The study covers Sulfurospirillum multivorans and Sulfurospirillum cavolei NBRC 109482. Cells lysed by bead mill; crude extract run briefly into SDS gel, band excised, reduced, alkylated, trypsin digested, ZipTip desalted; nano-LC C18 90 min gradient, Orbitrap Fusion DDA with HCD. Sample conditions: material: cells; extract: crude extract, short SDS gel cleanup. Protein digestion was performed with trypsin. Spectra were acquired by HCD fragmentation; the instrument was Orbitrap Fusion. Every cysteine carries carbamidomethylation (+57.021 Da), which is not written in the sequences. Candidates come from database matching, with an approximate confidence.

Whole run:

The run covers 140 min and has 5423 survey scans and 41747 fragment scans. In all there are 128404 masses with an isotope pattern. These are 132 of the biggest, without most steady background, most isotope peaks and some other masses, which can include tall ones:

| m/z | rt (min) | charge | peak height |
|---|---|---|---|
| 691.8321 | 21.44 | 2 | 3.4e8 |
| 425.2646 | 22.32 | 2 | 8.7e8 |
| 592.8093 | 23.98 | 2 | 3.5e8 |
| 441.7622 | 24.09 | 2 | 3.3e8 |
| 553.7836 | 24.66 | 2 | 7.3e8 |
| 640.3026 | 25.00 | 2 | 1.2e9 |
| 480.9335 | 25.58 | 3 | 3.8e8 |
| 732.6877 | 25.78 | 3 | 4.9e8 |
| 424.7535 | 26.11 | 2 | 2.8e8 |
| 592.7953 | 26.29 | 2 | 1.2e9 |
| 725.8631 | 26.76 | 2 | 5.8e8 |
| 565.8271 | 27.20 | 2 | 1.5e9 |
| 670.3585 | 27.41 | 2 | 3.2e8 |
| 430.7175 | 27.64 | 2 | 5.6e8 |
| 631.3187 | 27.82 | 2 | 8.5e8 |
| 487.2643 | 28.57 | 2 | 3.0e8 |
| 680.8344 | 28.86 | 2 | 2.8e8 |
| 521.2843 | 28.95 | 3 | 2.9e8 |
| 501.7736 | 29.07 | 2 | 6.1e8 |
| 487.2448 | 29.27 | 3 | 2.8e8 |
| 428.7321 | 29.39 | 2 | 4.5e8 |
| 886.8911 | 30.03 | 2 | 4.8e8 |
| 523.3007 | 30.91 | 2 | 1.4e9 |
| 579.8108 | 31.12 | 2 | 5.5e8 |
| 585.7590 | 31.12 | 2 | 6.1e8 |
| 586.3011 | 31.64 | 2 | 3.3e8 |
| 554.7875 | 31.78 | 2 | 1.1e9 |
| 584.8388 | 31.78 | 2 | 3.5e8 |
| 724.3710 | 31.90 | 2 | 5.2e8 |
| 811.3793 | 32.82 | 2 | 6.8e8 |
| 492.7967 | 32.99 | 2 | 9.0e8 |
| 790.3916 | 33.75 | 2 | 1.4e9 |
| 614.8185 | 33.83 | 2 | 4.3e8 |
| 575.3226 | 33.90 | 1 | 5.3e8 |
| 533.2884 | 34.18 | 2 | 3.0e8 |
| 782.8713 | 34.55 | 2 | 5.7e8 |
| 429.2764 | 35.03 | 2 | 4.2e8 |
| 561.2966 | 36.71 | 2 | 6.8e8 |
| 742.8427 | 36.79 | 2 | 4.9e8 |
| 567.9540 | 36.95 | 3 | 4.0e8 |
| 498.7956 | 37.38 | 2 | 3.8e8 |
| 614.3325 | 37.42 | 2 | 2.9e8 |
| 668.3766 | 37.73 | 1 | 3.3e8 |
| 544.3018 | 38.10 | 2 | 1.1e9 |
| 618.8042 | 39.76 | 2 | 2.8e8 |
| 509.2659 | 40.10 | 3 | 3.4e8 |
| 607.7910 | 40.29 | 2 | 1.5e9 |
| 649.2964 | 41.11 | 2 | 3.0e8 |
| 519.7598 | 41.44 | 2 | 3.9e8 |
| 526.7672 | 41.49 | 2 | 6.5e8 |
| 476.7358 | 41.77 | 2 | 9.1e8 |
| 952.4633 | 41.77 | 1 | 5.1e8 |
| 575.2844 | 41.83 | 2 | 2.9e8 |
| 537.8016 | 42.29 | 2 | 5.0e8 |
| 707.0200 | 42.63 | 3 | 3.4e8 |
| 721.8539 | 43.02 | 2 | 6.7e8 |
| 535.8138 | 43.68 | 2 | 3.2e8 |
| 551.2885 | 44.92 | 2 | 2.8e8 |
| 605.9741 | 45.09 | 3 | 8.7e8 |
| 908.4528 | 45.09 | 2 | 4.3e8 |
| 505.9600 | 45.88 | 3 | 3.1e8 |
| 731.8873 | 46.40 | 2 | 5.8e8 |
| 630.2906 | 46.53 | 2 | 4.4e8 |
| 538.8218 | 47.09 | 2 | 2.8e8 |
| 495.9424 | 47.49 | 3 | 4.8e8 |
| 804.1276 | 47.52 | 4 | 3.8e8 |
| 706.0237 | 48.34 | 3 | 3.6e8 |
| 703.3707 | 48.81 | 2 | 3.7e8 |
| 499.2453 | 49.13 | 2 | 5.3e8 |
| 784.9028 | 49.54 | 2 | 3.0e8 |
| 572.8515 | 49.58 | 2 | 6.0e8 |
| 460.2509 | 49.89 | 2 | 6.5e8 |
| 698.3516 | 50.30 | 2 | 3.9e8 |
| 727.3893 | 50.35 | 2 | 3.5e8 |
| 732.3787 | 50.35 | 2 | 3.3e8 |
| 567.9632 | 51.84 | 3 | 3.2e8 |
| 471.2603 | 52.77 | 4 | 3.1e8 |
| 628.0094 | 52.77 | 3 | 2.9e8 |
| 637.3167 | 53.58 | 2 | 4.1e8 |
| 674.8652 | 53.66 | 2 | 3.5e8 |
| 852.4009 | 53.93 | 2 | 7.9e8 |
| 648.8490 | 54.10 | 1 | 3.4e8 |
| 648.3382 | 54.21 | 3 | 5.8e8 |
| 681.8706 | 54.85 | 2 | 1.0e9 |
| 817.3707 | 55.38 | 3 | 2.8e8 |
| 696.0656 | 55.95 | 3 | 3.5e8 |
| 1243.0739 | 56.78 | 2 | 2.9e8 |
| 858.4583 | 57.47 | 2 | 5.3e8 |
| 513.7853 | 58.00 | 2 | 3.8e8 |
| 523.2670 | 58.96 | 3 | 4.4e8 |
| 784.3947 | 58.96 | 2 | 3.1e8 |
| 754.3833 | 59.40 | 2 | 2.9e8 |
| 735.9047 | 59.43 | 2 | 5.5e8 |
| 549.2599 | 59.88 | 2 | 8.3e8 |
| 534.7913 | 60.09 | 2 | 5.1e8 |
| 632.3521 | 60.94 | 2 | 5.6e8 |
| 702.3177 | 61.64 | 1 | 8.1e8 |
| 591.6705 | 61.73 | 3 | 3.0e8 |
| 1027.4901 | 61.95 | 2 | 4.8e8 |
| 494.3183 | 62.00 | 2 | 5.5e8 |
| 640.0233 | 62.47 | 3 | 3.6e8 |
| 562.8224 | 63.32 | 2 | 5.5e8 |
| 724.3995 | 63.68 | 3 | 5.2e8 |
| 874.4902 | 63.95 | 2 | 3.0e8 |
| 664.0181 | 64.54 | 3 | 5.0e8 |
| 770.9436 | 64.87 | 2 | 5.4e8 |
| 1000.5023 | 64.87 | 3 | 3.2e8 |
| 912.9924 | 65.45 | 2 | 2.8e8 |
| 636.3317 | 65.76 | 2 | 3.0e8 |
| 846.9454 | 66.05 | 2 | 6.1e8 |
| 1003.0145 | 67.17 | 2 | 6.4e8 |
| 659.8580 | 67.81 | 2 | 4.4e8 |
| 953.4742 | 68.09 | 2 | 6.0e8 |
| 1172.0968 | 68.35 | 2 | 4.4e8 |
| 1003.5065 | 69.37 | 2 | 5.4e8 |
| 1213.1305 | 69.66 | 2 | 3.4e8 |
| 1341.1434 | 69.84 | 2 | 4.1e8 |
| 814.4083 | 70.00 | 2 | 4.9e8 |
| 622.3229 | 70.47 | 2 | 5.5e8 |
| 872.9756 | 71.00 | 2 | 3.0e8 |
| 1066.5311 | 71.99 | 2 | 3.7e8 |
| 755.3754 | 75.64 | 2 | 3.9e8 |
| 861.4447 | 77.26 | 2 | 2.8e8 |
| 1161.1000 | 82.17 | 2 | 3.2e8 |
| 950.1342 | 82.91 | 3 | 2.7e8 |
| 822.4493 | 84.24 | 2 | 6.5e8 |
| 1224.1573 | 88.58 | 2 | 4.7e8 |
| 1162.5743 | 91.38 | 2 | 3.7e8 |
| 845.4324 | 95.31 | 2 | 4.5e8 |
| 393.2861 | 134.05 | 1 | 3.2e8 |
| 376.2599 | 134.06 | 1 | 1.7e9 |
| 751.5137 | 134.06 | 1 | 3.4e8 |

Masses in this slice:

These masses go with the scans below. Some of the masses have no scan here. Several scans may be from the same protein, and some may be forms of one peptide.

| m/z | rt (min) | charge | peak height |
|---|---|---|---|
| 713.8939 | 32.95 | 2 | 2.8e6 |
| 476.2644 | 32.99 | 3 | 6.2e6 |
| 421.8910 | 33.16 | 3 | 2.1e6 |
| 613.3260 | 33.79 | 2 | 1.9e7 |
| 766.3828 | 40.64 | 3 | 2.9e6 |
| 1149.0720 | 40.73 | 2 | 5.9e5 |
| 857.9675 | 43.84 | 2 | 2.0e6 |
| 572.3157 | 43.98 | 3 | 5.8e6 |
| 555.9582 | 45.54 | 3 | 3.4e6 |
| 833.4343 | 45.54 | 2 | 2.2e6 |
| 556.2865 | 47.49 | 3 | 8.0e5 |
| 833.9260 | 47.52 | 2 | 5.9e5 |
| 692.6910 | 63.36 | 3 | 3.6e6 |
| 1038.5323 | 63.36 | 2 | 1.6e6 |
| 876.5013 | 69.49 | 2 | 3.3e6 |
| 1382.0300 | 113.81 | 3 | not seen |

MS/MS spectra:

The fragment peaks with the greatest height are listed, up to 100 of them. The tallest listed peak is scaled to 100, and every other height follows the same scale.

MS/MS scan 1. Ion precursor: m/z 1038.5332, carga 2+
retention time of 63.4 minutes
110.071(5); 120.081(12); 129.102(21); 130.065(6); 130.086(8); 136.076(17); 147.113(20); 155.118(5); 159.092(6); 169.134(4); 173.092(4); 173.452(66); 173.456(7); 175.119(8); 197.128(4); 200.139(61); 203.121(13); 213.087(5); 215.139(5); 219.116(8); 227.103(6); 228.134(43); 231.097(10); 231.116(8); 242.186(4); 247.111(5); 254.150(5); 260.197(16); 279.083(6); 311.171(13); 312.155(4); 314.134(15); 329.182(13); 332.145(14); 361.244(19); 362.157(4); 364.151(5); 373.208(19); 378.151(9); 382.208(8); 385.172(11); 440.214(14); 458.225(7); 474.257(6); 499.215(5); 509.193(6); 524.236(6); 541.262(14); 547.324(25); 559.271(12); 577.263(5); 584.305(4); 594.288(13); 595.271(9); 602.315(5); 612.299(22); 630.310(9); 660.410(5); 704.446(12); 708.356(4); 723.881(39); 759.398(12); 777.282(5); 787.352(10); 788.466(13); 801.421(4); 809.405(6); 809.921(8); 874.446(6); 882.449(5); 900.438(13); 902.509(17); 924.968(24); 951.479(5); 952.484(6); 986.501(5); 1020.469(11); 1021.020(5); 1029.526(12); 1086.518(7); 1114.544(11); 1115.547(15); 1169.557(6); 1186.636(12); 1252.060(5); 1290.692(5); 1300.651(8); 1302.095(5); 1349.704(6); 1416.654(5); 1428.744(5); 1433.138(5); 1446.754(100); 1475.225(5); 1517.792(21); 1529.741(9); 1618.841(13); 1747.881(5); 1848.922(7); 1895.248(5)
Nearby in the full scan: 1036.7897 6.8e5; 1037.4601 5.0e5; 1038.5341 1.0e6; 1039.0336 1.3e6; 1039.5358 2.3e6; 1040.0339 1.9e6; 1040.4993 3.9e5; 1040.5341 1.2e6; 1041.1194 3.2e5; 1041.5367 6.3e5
Putative peptide: NITETAPYFHNGAIWTLK [high, 99%]
From: Cytochrome c551 peroxidase (SMUL_0575, A0AA86DYW5)
Peak assignments: {"147.113": "y1", "260.197": "y2", "361.244": "y3", "547.324": "y4", "660.410": "y5", "788.466": "y7", "902.509": "y8", "1186.636": "y10", "1349.704": "y11", "1446.754": "y12", "723.881": "y12 2+", "1517.792": "y13", "759.398": "y13 2+", "1618.841": "y14", "809.921": "y14 2+", "1747.881": "y15", "874.446": "y15 2+", "1848.922": "y16", "924.968": "y16 2+", "228.134": "b2", "329.182": "b3", "458.225": "b4", "559.271": "b5", "630.310": "b6", "1416.654": "b13", "1529.741": "b14", "129.102": "y1-H2O", "130.086": "y1-NH3", "242.186": "y2-H2O", "1428.744": "y12-H2O", "311.171": "b3-H2O", "312.155": "b3-NH3", "440.214": "b4-H2O", "541.262": "b5-H2O", "612.299": "b6-H2O", "1020.469": "b9-NH3", "200.139": "a2", "602.315": "a6", "1029.526": "p-H2O 2+", "173.092": "int(TA)", "197.128": "int(IT-H2O)", "213.087": "int(TE-H2O)", "215.139": "int(IT)", "231.097": "int(TE)", "314.134": "int(TET-H2O)", "332.145": "int(TET)", "110.071": "immonium H", "120.081": "immonium F", "136.076": "immonium Y", "159.092": "immonium W"}

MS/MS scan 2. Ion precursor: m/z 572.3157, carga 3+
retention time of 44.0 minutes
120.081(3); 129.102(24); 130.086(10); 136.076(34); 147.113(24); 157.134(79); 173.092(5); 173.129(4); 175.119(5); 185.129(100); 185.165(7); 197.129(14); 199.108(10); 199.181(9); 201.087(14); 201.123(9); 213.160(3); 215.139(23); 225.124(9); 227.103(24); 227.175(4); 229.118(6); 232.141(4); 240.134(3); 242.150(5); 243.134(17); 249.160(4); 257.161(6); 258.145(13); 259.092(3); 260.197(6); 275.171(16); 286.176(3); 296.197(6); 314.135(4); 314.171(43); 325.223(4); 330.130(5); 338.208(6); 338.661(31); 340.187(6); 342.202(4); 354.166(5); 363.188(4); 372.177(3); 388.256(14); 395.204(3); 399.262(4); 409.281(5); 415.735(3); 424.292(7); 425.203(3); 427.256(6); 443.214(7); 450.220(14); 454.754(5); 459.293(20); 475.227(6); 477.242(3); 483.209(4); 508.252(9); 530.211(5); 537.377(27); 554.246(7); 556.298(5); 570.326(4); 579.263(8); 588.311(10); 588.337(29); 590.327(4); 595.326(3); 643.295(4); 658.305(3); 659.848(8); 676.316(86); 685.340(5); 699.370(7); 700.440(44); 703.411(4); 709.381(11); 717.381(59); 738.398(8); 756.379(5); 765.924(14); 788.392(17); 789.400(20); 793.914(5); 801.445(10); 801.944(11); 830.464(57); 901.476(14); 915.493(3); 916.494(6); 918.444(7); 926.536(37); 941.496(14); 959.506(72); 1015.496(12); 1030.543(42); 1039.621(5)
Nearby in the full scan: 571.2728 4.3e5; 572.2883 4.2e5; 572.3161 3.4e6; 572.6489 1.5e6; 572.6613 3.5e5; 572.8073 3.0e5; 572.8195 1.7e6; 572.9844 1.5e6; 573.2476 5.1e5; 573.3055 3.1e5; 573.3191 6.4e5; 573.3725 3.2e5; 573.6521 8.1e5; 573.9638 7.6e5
Putative peptide: KPVVIYPELPESSEK [high, 99%]
From: Cytochrome c551 peroxidase (SMUL_0575, A0AA86DYW5)
Peak assignments: {"147.113": "y1", "363.188": "y3", "450.220": "y4", "579.263": "y5", "676.316": "y6", "338.661": "y6 2+", "789.400": "y7", "395.204": "y7 2+", "918.444": "y8", "1015.496": "y9", "508.252": "y9 2+", "793.914": "y14 2+", "325.223": "b3", "424.292": "b4", "537.377": "b5", "700.440": "b6", "926.536": "b8", "1039.621": "b9", "129.102": "y1-H2O", "130.086": "y1-NH3", "258.145": "y2-H2O", "173.092": "y3-H2O 2+", "658.305": "y6-H2O", "296.197": "int(PVV)", "314.135": "int(PES)", "340.187": "int(PEL)", "409.281": "int(PVVI)", "530.211": "int(PESSE)", "136.076": "immonium Y"}

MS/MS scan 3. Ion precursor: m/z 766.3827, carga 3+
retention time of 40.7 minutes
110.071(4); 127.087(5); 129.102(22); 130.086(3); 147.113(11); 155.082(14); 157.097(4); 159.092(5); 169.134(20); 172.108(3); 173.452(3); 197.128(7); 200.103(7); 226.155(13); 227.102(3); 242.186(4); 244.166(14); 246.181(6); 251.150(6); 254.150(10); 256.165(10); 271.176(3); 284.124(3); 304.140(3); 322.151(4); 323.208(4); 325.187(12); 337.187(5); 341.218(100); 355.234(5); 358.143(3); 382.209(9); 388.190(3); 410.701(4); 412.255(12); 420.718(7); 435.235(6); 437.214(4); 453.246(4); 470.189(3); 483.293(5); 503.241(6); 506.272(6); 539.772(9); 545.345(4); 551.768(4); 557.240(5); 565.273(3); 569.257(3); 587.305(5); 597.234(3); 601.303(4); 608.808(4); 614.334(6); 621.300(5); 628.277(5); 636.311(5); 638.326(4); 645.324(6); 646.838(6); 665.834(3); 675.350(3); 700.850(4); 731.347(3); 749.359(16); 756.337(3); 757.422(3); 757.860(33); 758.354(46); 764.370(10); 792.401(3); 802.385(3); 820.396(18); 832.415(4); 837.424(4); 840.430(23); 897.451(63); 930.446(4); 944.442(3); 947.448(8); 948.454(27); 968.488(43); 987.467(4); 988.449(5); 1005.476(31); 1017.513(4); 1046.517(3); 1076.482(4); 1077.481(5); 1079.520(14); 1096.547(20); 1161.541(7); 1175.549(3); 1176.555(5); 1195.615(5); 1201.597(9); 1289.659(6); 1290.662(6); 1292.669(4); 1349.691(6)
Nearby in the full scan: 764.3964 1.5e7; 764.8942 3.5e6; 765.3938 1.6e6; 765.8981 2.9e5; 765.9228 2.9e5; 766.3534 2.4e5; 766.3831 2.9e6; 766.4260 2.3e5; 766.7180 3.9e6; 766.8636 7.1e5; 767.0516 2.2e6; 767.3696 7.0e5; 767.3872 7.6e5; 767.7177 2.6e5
Putative peptide: SPHLADQAQGPVQAGPEMAAPPK [high, 99%]
From: Cytochrome c551 peroxidase (SMUL_0575, A0AA86DYW5)
Peak assignments: {"147.113": "y1", "244.166": "y2", "341.218": "y3", "412.255": "y4", "483.293": "y5", "614.334": "y6", "840.430": "y8", "420.718": "y8 2+", "897.451": "y9", "968.488": "y10", "1096.547": "y11", "1195.615": "y12", "1292.669": "y13", "646.838": "y13 2+", "1349.691": "y14", "675.350": "y14 2+", "322.151": "b3", "435.235": "b4", "506.272": "b5", "621.300": "b6", "749.359": "b7", "820.396": "b8", "410.701": "b8 2+", "948.454": "b9", "1005.476": "b10", "503.241": "b10 2+", "551.768": "b11 2+", "1201.597": "b12", "601.303": "b12 2+", "700.850": "b14 2+", "129.102": "y1-H2O", "130.086": "y1-NH3", "226.155": "y2-H2O", "323.208": "y3-H2O", "1079.520": "y11-NH3", "539.772": "y11-H2O 2+", "638.326": "y13-NH3 2+", "304.140": "b3-H2O", "731.347": "b7-H2O", "802.385": "b8-H2O", "930.446": "b9-H2O", "987.467": "b10-H2O", "988.449": "b10-NH3", "157.097": "a2", "792.401": "a8", "127.087": "int(GP-CO)", "155.082": "int(GP)", "169.134": "int(PV-CO)", "172.108": "int(QA-CO)", "197.128": "int(PV)", "200.103": "int(QA)", "227.102": "int(PE)", "251.150": "int(HL)", "254.150": "int(GPV)", "284.124": "int(GPE)", "325.187": "int(PVQ)", "337.187": "int(AAPP)", "358.143": "int(PEM)", "382.209": "int(QGPV)", "437.214": "int(HLAD)", "453.246": "int(PVQAG)", "110.071": "immonium H"}

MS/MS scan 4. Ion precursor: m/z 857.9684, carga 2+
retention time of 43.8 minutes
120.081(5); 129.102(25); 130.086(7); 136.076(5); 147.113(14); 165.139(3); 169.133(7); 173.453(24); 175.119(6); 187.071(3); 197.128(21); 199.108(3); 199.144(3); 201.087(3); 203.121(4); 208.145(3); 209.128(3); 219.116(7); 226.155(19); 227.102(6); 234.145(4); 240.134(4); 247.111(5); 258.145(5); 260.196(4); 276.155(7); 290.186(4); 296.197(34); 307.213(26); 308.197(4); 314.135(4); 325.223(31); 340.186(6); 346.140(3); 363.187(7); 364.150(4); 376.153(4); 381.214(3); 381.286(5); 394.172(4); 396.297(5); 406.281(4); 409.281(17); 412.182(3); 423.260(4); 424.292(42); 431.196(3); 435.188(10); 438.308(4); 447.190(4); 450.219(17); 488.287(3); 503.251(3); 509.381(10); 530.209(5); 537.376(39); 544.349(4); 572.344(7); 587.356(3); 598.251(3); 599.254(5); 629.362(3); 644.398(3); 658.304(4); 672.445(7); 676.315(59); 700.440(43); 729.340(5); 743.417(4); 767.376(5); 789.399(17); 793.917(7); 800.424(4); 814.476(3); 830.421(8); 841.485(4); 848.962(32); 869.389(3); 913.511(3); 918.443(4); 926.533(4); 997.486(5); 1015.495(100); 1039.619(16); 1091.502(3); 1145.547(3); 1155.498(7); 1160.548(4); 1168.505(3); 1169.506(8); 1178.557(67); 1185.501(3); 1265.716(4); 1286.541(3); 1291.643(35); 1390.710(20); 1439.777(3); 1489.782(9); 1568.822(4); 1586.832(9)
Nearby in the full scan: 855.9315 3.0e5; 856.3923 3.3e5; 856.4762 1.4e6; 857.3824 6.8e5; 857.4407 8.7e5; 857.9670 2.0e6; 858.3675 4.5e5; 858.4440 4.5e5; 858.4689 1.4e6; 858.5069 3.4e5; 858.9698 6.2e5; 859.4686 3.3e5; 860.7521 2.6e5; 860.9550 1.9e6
Same neutral mass as scan 2, in a different charge state and at about the same time. Recurring here: scan 2's y1, y3, y4, y6, y7, y8, y9 and y14 2+.
Putative peptide: KPVVIYPELPESSEK [high, 99%]
From: Cytochrome c551 peroxidase (SMUL_0575, A0AA86DYW5)
Peak assignments: {"147.113": "y1", "276.155": "y2", "363.187": "y3", "450.219": "y4", "676.315": "y6", "789.399": "y7", "918.443": "y8", "1015.495": "y9", "1178.557": "y10", "1291.643": "y11", "1390.710": "y12", "1489.782": "y13", "1586.832": "y14", "793.917": "y14 2+", "226.155": "b2", "325.223": "b3", "424.292": "b4", "537.376": "b5", "700.440": "b6", "926.533": "b8", "1039.619": "b9", "1265.716": "b11", "1439.777": "b13", "1568.822": "b14", "129.102": "y1-H2O", "130.086": "y1-NH3", "258.145": "y2-H2O", "658.304": "y6-H2O", "997.486": "y9-H2O", "1160.548": "y10-H2O", "208.145": "b2-H2O", "209.128": "b2-NH3", "307.213": "b3-H2O", "308.197": "b3-NH3", "406.281": "b4-H2O", "396.297": "a4", "509.381": "a5", "672.445": "a6", "848.962": "p-H2O 2+", "169.133": "int(PV-CO)", "197.128": "int(PV)", "199.108": "int(PE-CO)", "199.144": "int(VV)", "227.102": "int(PE)", "296.197": "int(PVV)", "314.135": "int(PES)", "340.186": "int(PEL)", "409.281": "int(PVVI)", "503.251": "int(IYPE)", "530.209": "int(PESSE)", "572.344": "int(PVVIY)", "136.076": "immonium Y"}

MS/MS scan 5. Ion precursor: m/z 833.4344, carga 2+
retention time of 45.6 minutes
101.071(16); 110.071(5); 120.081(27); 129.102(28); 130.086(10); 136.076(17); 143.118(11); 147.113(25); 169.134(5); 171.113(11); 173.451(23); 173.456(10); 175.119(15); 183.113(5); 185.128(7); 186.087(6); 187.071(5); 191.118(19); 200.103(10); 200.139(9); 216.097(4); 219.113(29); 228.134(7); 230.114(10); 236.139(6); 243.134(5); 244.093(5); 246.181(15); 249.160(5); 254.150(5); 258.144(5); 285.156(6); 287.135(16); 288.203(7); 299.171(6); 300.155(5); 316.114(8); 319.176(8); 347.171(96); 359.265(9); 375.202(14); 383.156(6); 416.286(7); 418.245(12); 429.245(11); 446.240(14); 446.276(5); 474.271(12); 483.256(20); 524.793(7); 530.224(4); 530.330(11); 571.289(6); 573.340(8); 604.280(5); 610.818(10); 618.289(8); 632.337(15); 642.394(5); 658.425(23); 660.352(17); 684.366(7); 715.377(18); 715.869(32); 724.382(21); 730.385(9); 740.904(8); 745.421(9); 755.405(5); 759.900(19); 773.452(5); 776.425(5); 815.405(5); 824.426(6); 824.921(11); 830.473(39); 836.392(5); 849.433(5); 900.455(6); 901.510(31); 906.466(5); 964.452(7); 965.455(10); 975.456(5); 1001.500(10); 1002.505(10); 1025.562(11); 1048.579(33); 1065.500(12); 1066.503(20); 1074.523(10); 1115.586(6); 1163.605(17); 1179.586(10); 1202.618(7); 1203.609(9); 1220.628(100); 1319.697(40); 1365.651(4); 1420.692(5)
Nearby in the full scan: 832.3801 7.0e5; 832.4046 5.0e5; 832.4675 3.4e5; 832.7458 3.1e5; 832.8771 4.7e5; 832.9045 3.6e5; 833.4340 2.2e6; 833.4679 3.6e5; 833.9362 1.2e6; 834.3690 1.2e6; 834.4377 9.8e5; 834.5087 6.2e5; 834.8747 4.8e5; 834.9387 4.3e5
Putative peptide: FAQVGDFAGDKNGLVK [high, 99%]
From: Cytochrome c551 peroxidase (SMUL_0575, A0AA86DYW5)
Peak assignments: {"147.113": "y1", "246.181": "y2", "359.265": "y3", "416.286": "y4", "530.330": "y5", "658.425": "y6", "773.452": "y7", "830.473": "y8", "901.510": "y9", "1048.579": "y10", "524.793": "y10 2+", "1163.605": "y11", "1220.628": "y12", "610.818": "y12 2+", "1319.697": "y13", "660.352": "y13 2+", "724.382": "y14 2+", "759.900": "y15 2+", "219.113": "b2", "347.171": "b3", "446.240": "b4", "618.289": "b6", "836.392": "b8", "1420.692": "b14", "129.102": "y1-H2O", "130.086": "y1-NH3", "1202.618": "y12-H2O", "1203.609": "y12-NH3", "715.377": "y14-H2O 2+", "715.869": "y14-NH3 2+", "191.118": "a2", "319.176": "a3", "418.245": "a4", "824.426": "p-H2O 2+", "824.921": "p-NH3 2+", "143.118": "int(GL-CO)", "171.113": "int(GL)", "200.103": "int(AQ)", "200.139": "int(QV-CO)", "228.134": "int(QV)", "244.093": "int(AGD)", "285.156": "int(QVG)", "299.171": "int(AQV)", "101.071": "immonium Q", "120.081": "immonium F"}

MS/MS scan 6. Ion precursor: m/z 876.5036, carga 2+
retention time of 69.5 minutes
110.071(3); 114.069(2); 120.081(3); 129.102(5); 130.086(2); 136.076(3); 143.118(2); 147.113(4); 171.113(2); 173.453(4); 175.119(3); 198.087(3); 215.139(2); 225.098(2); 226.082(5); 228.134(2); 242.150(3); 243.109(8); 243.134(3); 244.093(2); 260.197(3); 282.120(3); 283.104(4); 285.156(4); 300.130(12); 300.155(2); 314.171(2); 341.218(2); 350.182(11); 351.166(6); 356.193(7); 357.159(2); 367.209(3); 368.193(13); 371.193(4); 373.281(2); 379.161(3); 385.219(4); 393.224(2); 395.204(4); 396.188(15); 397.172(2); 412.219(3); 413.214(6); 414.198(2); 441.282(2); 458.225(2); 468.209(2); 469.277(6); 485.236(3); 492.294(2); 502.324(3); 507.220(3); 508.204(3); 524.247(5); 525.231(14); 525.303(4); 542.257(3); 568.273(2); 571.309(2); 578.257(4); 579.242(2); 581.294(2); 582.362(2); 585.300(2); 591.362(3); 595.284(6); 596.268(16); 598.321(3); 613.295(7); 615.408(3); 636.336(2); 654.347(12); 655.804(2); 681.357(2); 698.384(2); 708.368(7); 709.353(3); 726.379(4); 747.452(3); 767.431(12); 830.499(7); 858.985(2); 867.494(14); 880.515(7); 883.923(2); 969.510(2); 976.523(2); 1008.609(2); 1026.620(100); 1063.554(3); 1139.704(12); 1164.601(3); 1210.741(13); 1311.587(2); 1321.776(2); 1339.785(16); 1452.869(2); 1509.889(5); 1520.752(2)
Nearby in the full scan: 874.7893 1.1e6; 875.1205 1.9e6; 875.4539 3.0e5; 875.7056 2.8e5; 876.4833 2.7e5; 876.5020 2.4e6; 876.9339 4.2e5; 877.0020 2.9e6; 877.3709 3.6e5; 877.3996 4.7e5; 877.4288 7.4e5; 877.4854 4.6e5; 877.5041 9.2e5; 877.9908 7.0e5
Putative peptide: QNGIEAIPVSQLEILK [high, 99%]
From: Cytochrome c551 peroxidase (SMUL_0575, A0AA86DYW5)
Peak assignments: {"147.113": "y1", "260.197": "y2", "373.281": "y3", "502.324": "y4", "615.408": "y5", "830.499": "y7", "1026.620": "y9", "1139.704": "y10", "1210.741": "y11", "1339.785": "y12", "1452.869": "y13", "1509.889": "y14", "243.109": "b2", "300.130": "b3", "413.214": "b4", "542.257": "b5", "613.295": "b6", "726.379": "b7", "129.102": "y1-H2O", "130.086": "y1-NH3", "1008.609": "y9-H2O", "1321.776": "y12-H2O", "225.098": "b2-H2O", "226.082": "b2-NH3", "282.120": "b3-H2O", "283.104": "b3-NH3", "395.204": "b4-H2O", "396.188": "b4-NH3", "524.247": "b5-H2O", "525.231": "b5-NH3", "595.284": "b6-H2O", "596.268": "b6-NH3", "708.368": "b7-H2O", "709.353": "b7-NH3", "385.219": "a4", "585.300": "a6", "698.384": "a7", "867.494": "p-H2O 2+", "143.118": "int(GI-CO)", "171.113": "int(GI)", "215.139": "int(IE-CO)", "242.150": "int(QL)", "243.134": "int(IE)", "285.156": "int(NGI)", "300.155": "int(GIE)", "314.171": "int(IEA)", "371.193": "int(QLE)", "412.219": "int(PVSQ)", "414.198": "int(NGIE)", "458.225": "int(SQLE)", "525.303": "int(PVSQL)", "654.347": "int(PVSQLE)"}

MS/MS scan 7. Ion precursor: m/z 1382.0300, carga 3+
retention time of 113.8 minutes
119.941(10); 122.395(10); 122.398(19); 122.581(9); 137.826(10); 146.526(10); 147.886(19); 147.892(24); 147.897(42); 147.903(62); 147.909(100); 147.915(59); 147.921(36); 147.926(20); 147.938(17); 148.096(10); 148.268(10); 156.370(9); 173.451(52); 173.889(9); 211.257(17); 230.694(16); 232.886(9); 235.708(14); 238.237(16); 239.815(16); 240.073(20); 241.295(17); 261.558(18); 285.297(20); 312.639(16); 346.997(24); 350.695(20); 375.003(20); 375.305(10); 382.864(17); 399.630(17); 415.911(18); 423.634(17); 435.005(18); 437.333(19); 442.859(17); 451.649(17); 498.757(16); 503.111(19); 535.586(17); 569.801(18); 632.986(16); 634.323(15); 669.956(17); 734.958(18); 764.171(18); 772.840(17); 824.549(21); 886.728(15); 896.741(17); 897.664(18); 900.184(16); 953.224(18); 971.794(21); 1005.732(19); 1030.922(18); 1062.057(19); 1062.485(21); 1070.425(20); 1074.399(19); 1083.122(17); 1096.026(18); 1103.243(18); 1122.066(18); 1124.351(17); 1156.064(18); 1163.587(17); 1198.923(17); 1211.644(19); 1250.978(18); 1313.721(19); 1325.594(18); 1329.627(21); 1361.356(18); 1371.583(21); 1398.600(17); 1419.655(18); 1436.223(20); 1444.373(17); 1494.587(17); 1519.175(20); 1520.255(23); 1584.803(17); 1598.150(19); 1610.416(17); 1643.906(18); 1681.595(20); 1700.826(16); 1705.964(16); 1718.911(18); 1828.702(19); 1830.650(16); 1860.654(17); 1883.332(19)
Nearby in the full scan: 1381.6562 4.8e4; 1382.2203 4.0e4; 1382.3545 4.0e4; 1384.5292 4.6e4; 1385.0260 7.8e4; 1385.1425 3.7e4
Putative peptide: unidentified

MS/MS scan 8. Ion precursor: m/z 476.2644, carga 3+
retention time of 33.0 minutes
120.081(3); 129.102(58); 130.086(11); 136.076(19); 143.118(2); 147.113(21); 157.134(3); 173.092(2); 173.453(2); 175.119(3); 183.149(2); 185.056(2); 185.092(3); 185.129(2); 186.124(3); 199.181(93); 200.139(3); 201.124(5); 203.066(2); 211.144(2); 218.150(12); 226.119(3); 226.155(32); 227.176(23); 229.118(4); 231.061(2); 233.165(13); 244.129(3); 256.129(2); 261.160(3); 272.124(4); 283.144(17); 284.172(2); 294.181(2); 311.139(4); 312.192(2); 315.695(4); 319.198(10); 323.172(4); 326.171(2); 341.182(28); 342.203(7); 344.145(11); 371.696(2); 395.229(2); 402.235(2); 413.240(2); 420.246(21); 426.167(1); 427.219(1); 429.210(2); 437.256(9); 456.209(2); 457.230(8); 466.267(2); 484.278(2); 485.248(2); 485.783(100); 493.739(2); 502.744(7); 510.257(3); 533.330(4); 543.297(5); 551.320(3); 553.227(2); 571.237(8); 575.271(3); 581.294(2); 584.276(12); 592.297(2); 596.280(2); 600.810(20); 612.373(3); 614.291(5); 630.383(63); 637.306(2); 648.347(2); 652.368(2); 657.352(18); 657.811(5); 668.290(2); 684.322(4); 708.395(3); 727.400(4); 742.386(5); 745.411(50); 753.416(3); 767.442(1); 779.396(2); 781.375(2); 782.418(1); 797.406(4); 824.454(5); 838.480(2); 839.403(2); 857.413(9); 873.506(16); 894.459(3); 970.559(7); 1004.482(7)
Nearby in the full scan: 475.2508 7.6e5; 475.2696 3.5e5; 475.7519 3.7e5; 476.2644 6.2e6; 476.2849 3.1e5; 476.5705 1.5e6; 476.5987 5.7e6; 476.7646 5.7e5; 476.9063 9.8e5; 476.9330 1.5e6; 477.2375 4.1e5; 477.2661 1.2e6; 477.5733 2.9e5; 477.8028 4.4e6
Putative peptide: LIDDPKDPITTAK [high, 99%]
From: Cytochrome c551 peroxidase (SMUL_0575, A0AA86DYW5)
Peak assignments: {"147.113": "y1", "218.150": "y2", "319.198": "y3", "420.246": "y4", "533.330": "y5", "630.383": "y6", "315.695": "y6 2+", "745.411": "y7", "873.506": "y8", "437.256": "y8 2+", "970.559": "y9", "485.783": "y9 2+", "543.297": "y10 2+", "600.810": "y11 2+", "657.352": "y12 2+", "227.176": "b2", "342.203": "b3", "457.230": "b4", "797.406": "b7", "894.459": "b8", "129.102": "y1-H2O", "130.086": "y1-NH3", "200.139": "y2-H2O", "201.124": "y2-NH3", "402.235": "y4-H2O", "612.373": "y6-H2O", "727.400": "y7-H2O", "592.297": "y11-NH3 2+", "648.347": "y12-H2O 2+", "779.396": "b7-H2O", "199.181": "a2", "173.092": "int(TA)", "183.149": "int(PI-CO)", "203.066": "int(DD-CO)", "211.144": "int(PI)", "226.155": "int(PK)", "229.118": "int(ID)", "231.061": "int(DD)", "244.129": "int(KD)", "294.181": "int(PIT-H2O)", "312.192": "int(PIT)", "326.171": "int(DPI)", "341.182": "int(DPK)", "344.145": "int(IDD)", "413.240": "int(PITT)", "427.219": "int(DPIT)", "456.209": "int(DDPK)", "484.278": "int(PITTA)", "551.320": "int(PKDPI)", "652.368": "int(PKDPIT)"}

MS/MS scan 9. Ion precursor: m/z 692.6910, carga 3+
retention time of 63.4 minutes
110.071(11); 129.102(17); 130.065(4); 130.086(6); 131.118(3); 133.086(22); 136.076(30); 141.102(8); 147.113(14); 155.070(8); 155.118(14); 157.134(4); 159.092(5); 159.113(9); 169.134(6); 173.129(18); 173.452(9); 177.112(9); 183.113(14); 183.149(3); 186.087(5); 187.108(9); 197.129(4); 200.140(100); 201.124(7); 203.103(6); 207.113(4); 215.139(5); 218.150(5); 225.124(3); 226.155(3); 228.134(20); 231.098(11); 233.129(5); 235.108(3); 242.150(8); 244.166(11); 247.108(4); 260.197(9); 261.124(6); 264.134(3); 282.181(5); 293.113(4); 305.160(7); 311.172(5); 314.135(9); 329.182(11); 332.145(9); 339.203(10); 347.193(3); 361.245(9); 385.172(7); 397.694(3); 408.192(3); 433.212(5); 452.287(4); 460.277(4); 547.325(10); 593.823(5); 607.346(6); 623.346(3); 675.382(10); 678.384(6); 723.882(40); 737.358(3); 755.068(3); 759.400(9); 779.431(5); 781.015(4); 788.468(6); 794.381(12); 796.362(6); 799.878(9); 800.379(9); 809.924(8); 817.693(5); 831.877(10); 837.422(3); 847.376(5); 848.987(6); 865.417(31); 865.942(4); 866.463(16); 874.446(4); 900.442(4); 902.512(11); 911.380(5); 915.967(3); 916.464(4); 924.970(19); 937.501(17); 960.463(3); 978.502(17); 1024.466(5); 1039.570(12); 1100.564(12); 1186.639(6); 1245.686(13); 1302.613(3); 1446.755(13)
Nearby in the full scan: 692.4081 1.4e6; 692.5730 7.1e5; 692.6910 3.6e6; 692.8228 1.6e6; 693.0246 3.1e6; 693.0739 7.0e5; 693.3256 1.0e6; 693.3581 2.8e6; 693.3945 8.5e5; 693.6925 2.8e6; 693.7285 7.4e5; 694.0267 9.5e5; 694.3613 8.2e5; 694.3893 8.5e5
Same neutral mass as scan 1, at another charge and at about the same time. Shared peaks include scan 1's y8, y10, y12, y12 2+, y13 2+, y14 2+, y15 2+ and y16 2+.
Putative peptide: NITETAPYFHNGAIWTLK [high, 99%]
From: Cytochrome c551 peroxidase (SMUL_0575, A0AA86DYW5)
Peak assignments: {"147.113": "y1", "260.197": "y2", "361.245": "y3", "547.325": "y4", "788.468": "y7", "902.512": "y8", "1039.570": "y9", "1186.639": "y10", "593.823": "y10 2+", "1446.755": "y12", "723.882": "y12 2+", "759.400": "y13 2+", "809.924": "y14 2+", "874.446": "y15 2+", "924.970": "y16 2+", "228.134": "b2", "329.182": "b3", "129.102": "y1-H2O", "130.086": "y1-NH3", "915.967": "y16-H2O 2+", "916.464": "y16-NH3 2+", "311.172": "b3-H2O", "200.140": "a2", "197.129": "int(IT-H2O)", "203.103": "int(TE-CO)", "215.139": "int(IT)", "231.098": "int(TE)", "233.129": "int(PY-CO)", "242.150": "int(GAI)", "261.124": "int(PY)", "314.135": "int(TET-H2O)", "332.145": "int(TET)", "408.192": "int(PYF)", "433.212": "int(TAPY)", "110.071": "immonium H", "136.076": "immonium Y", "159.092": "immonium W"}

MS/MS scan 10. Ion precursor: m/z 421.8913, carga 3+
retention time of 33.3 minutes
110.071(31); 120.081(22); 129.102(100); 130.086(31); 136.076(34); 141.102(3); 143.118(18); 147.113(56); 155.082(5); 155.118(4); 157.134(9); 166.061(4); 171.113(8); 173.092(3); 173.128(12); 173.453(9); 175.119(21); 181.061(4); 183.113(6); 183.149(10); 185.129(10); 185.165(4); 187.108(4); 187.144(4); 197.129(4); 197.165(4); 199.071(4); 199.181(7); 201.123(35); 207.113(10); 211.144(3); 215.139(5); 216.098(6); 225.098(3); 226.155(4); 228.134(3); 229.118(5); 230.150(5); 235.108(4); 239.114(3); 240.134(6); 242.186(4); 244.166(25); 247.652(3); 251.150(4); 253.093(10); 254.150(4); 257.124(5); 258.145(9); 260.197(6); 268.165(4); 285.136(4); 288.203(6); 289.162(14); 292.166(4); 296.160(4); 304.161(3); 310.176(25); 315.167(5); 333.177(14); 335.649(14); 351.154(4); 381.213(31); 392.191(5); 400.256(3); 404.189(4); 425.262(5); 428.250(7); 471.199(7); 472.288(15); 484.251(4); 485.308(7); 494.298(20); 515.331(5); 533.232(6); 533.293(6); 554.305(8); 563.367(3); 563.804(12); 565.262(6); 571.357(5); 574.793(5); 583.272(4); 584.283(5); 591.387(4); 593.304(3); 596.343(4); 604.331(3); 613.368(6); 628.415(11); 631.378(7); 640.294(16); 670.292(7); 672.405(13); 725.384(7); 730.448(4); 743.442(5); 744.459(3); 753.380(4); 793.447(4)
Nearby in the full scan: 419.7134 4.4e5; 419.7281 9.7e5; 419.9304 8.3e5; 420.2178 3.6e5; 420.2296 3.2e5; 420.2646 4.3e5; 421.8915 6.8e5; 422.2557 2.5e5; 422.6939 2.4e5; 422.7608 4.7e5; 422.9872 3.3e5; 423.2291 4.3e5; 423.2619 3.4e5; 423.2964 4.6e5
Putative peptide: no peptide assigned

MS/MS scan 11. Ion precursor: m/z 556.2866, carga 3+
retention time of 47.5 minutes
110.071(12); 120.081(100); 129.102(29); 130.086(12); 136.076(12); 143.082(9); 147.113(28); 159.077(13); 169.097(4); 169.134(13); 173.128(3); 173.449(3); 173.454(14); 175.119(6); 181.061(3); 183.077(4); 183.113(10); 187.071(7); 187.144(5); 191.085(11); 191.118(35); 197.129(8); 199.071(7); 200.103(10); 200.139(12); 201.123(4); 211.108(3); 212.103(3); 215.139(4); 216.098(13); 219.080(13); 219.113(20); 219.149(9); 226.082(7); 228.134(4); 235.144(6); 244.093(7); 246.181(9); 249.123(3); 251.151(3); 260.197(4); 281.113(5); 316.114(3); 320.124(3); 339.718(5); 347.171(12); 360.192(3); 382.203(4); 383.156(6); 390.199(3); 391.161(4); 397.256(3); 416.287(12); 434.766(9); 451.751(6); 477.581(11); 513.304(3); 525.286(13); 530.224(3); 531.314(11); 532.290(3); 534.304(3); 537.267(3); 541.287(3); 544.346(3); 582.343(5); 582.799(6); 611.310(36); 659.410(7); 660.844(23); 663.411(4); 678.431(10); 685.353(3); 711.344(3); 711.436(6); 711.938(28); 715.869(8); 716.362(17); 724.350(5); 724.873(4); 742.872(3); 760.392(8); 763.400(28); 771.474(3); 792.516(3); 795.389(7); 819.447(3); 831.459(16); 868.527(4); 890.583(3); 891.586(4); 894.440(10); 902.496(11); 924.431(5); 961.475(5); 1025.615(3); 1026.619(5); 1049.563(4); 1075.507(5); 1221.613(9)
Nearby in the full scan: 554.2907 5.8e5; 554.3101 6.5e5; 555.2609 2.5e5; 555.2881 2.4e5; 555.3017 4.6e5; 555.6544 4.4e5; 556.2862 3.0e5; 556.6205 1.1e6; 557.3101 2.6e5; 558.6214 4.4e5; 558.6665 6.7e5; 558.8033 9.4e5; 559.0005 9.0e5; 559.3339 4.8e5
Compared with scan 5, the neutral mass is about 0.98 Da heavier. Shared peaks include scan 5's b2, b3, y1, y2 and y4. Moved by the same mass: that scan's y5 to 531.314, y6 to 659.410, y8 to 831.459, y9 to 902.496, y10 to 1049.563.
Putative peptide: FAQVGDFAGDKN(+0.98)GLVK [high, 99%]
From: Cytochrome c551 peroxidase (SMUL_0575, A0AA86DYW5)
Peak assignments: {"147.113": "y1", "246.181": "y2", "416.287": "y4", "531.314": "y5", "659.410": "y6", "831.459": "y8", "902.496": "y9", "451.751": "y9 2+", "1049.563": "y10", "525.286": "y10 2+", "582.799": "y11 2+", "1221.613": "y12", "611.310": "y12 2+", "660.844": "y13 2+", "724.873": "y14 2+", "760.392": "y15 2+", "219.113": "b2", "347.171": "b3", "711.344": "b14 2+", "129.102": "y1-H2O", "130.086": "y1-NH3", "715.869": "y14-H2O 2+", "716.362": "y14-NH3 2+", "191.118": "a2", "200.103": "int(AQ)", "200.139": "int(QV-CO)", "228.134": "int(QV)", "244.093": "int(AGD)", "320.124": "int(GDF)", "391.161": "int(GDFA)", "120.081": "immonium F"}

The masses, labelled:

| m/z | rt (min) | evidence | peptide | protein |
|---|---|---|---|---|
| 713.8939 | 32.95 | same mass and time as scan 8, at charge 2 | LIDDPKDPITTAK | Cytochrome c551 peroxidase (A0AA86DYW5) |
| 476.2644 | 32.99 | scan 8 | LIDDPKDPITTAK | Cytochrome c551 peroxidase (A0AA86DYW5) |
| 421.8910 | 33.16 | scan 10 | unknown | - |
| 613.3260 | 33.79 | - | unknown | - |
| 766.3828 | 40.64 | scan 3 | SPHLADQAQGPVQAGPEMAAPPK | Cytochrome c551 peroxidase (A0AA86DYW5) |
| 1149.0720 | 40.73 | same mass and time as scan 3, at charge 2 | SPHLADQAQGPVQAGPEMAAPPK | Cytochrome c551 peroxidase (A0AA86DYW5) |
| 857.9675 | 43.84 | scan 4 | KPVVIYPELPESSEK | Cytochrome c551 peroxidase (A0AA86DYW5) |
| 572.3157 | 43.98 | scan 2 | KPVVIYPELPESSEK | Cytochrome c551 peroxidase (A0AA86DYW5) |
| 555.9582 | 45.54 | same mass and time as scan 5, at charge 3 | FAQVGDFAGDKNGLVK | Cytochrome c551 peroxidase (A0AA86DYW5) |
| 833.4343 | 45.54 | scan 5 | FAQVGDFAGDKNGLVK | Cytochrome c551 peroxidase (A0AA86DYW5) |
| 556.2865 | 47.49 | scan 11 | FAQVGDFAGDKN(+0.98)GLVK | Cytochrome c551 peroxidase (A0AA86DYW5) |
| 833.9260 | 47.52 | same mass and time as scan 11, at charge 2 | FAQVGDFAGDKN(+0.98)GLVK | Cytochrome c551 peroxidase (A0AA86DYW5) |
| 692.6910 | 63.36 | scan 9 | NITETAPYFHNGAIWTLK | Cytochrome c551 peroxidase (A0AA86DYW5) |
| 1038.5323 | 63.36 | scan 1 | NITETAPYFHNGAIWTLK | Cytochrome c551 peroxidase (A0AA86DYW5) |
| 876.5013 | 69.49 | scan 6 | QNGIEAIPVSQLEILK | Cytochrome c551 peroxidase (A0AA86DYW5) |
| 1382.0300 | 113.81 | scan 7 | unknown | - |

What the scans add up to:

- Scans 1, 2, 3, 4, 5, 6, 8, 9 and 11: 6 peptides of Cytochrome c551 peroxidase (SMUL_0575, A0AA86DYW5). These scans cover residues 29-57, 127-149, 248-263, 269-286 and 320-334 of its 342 residues.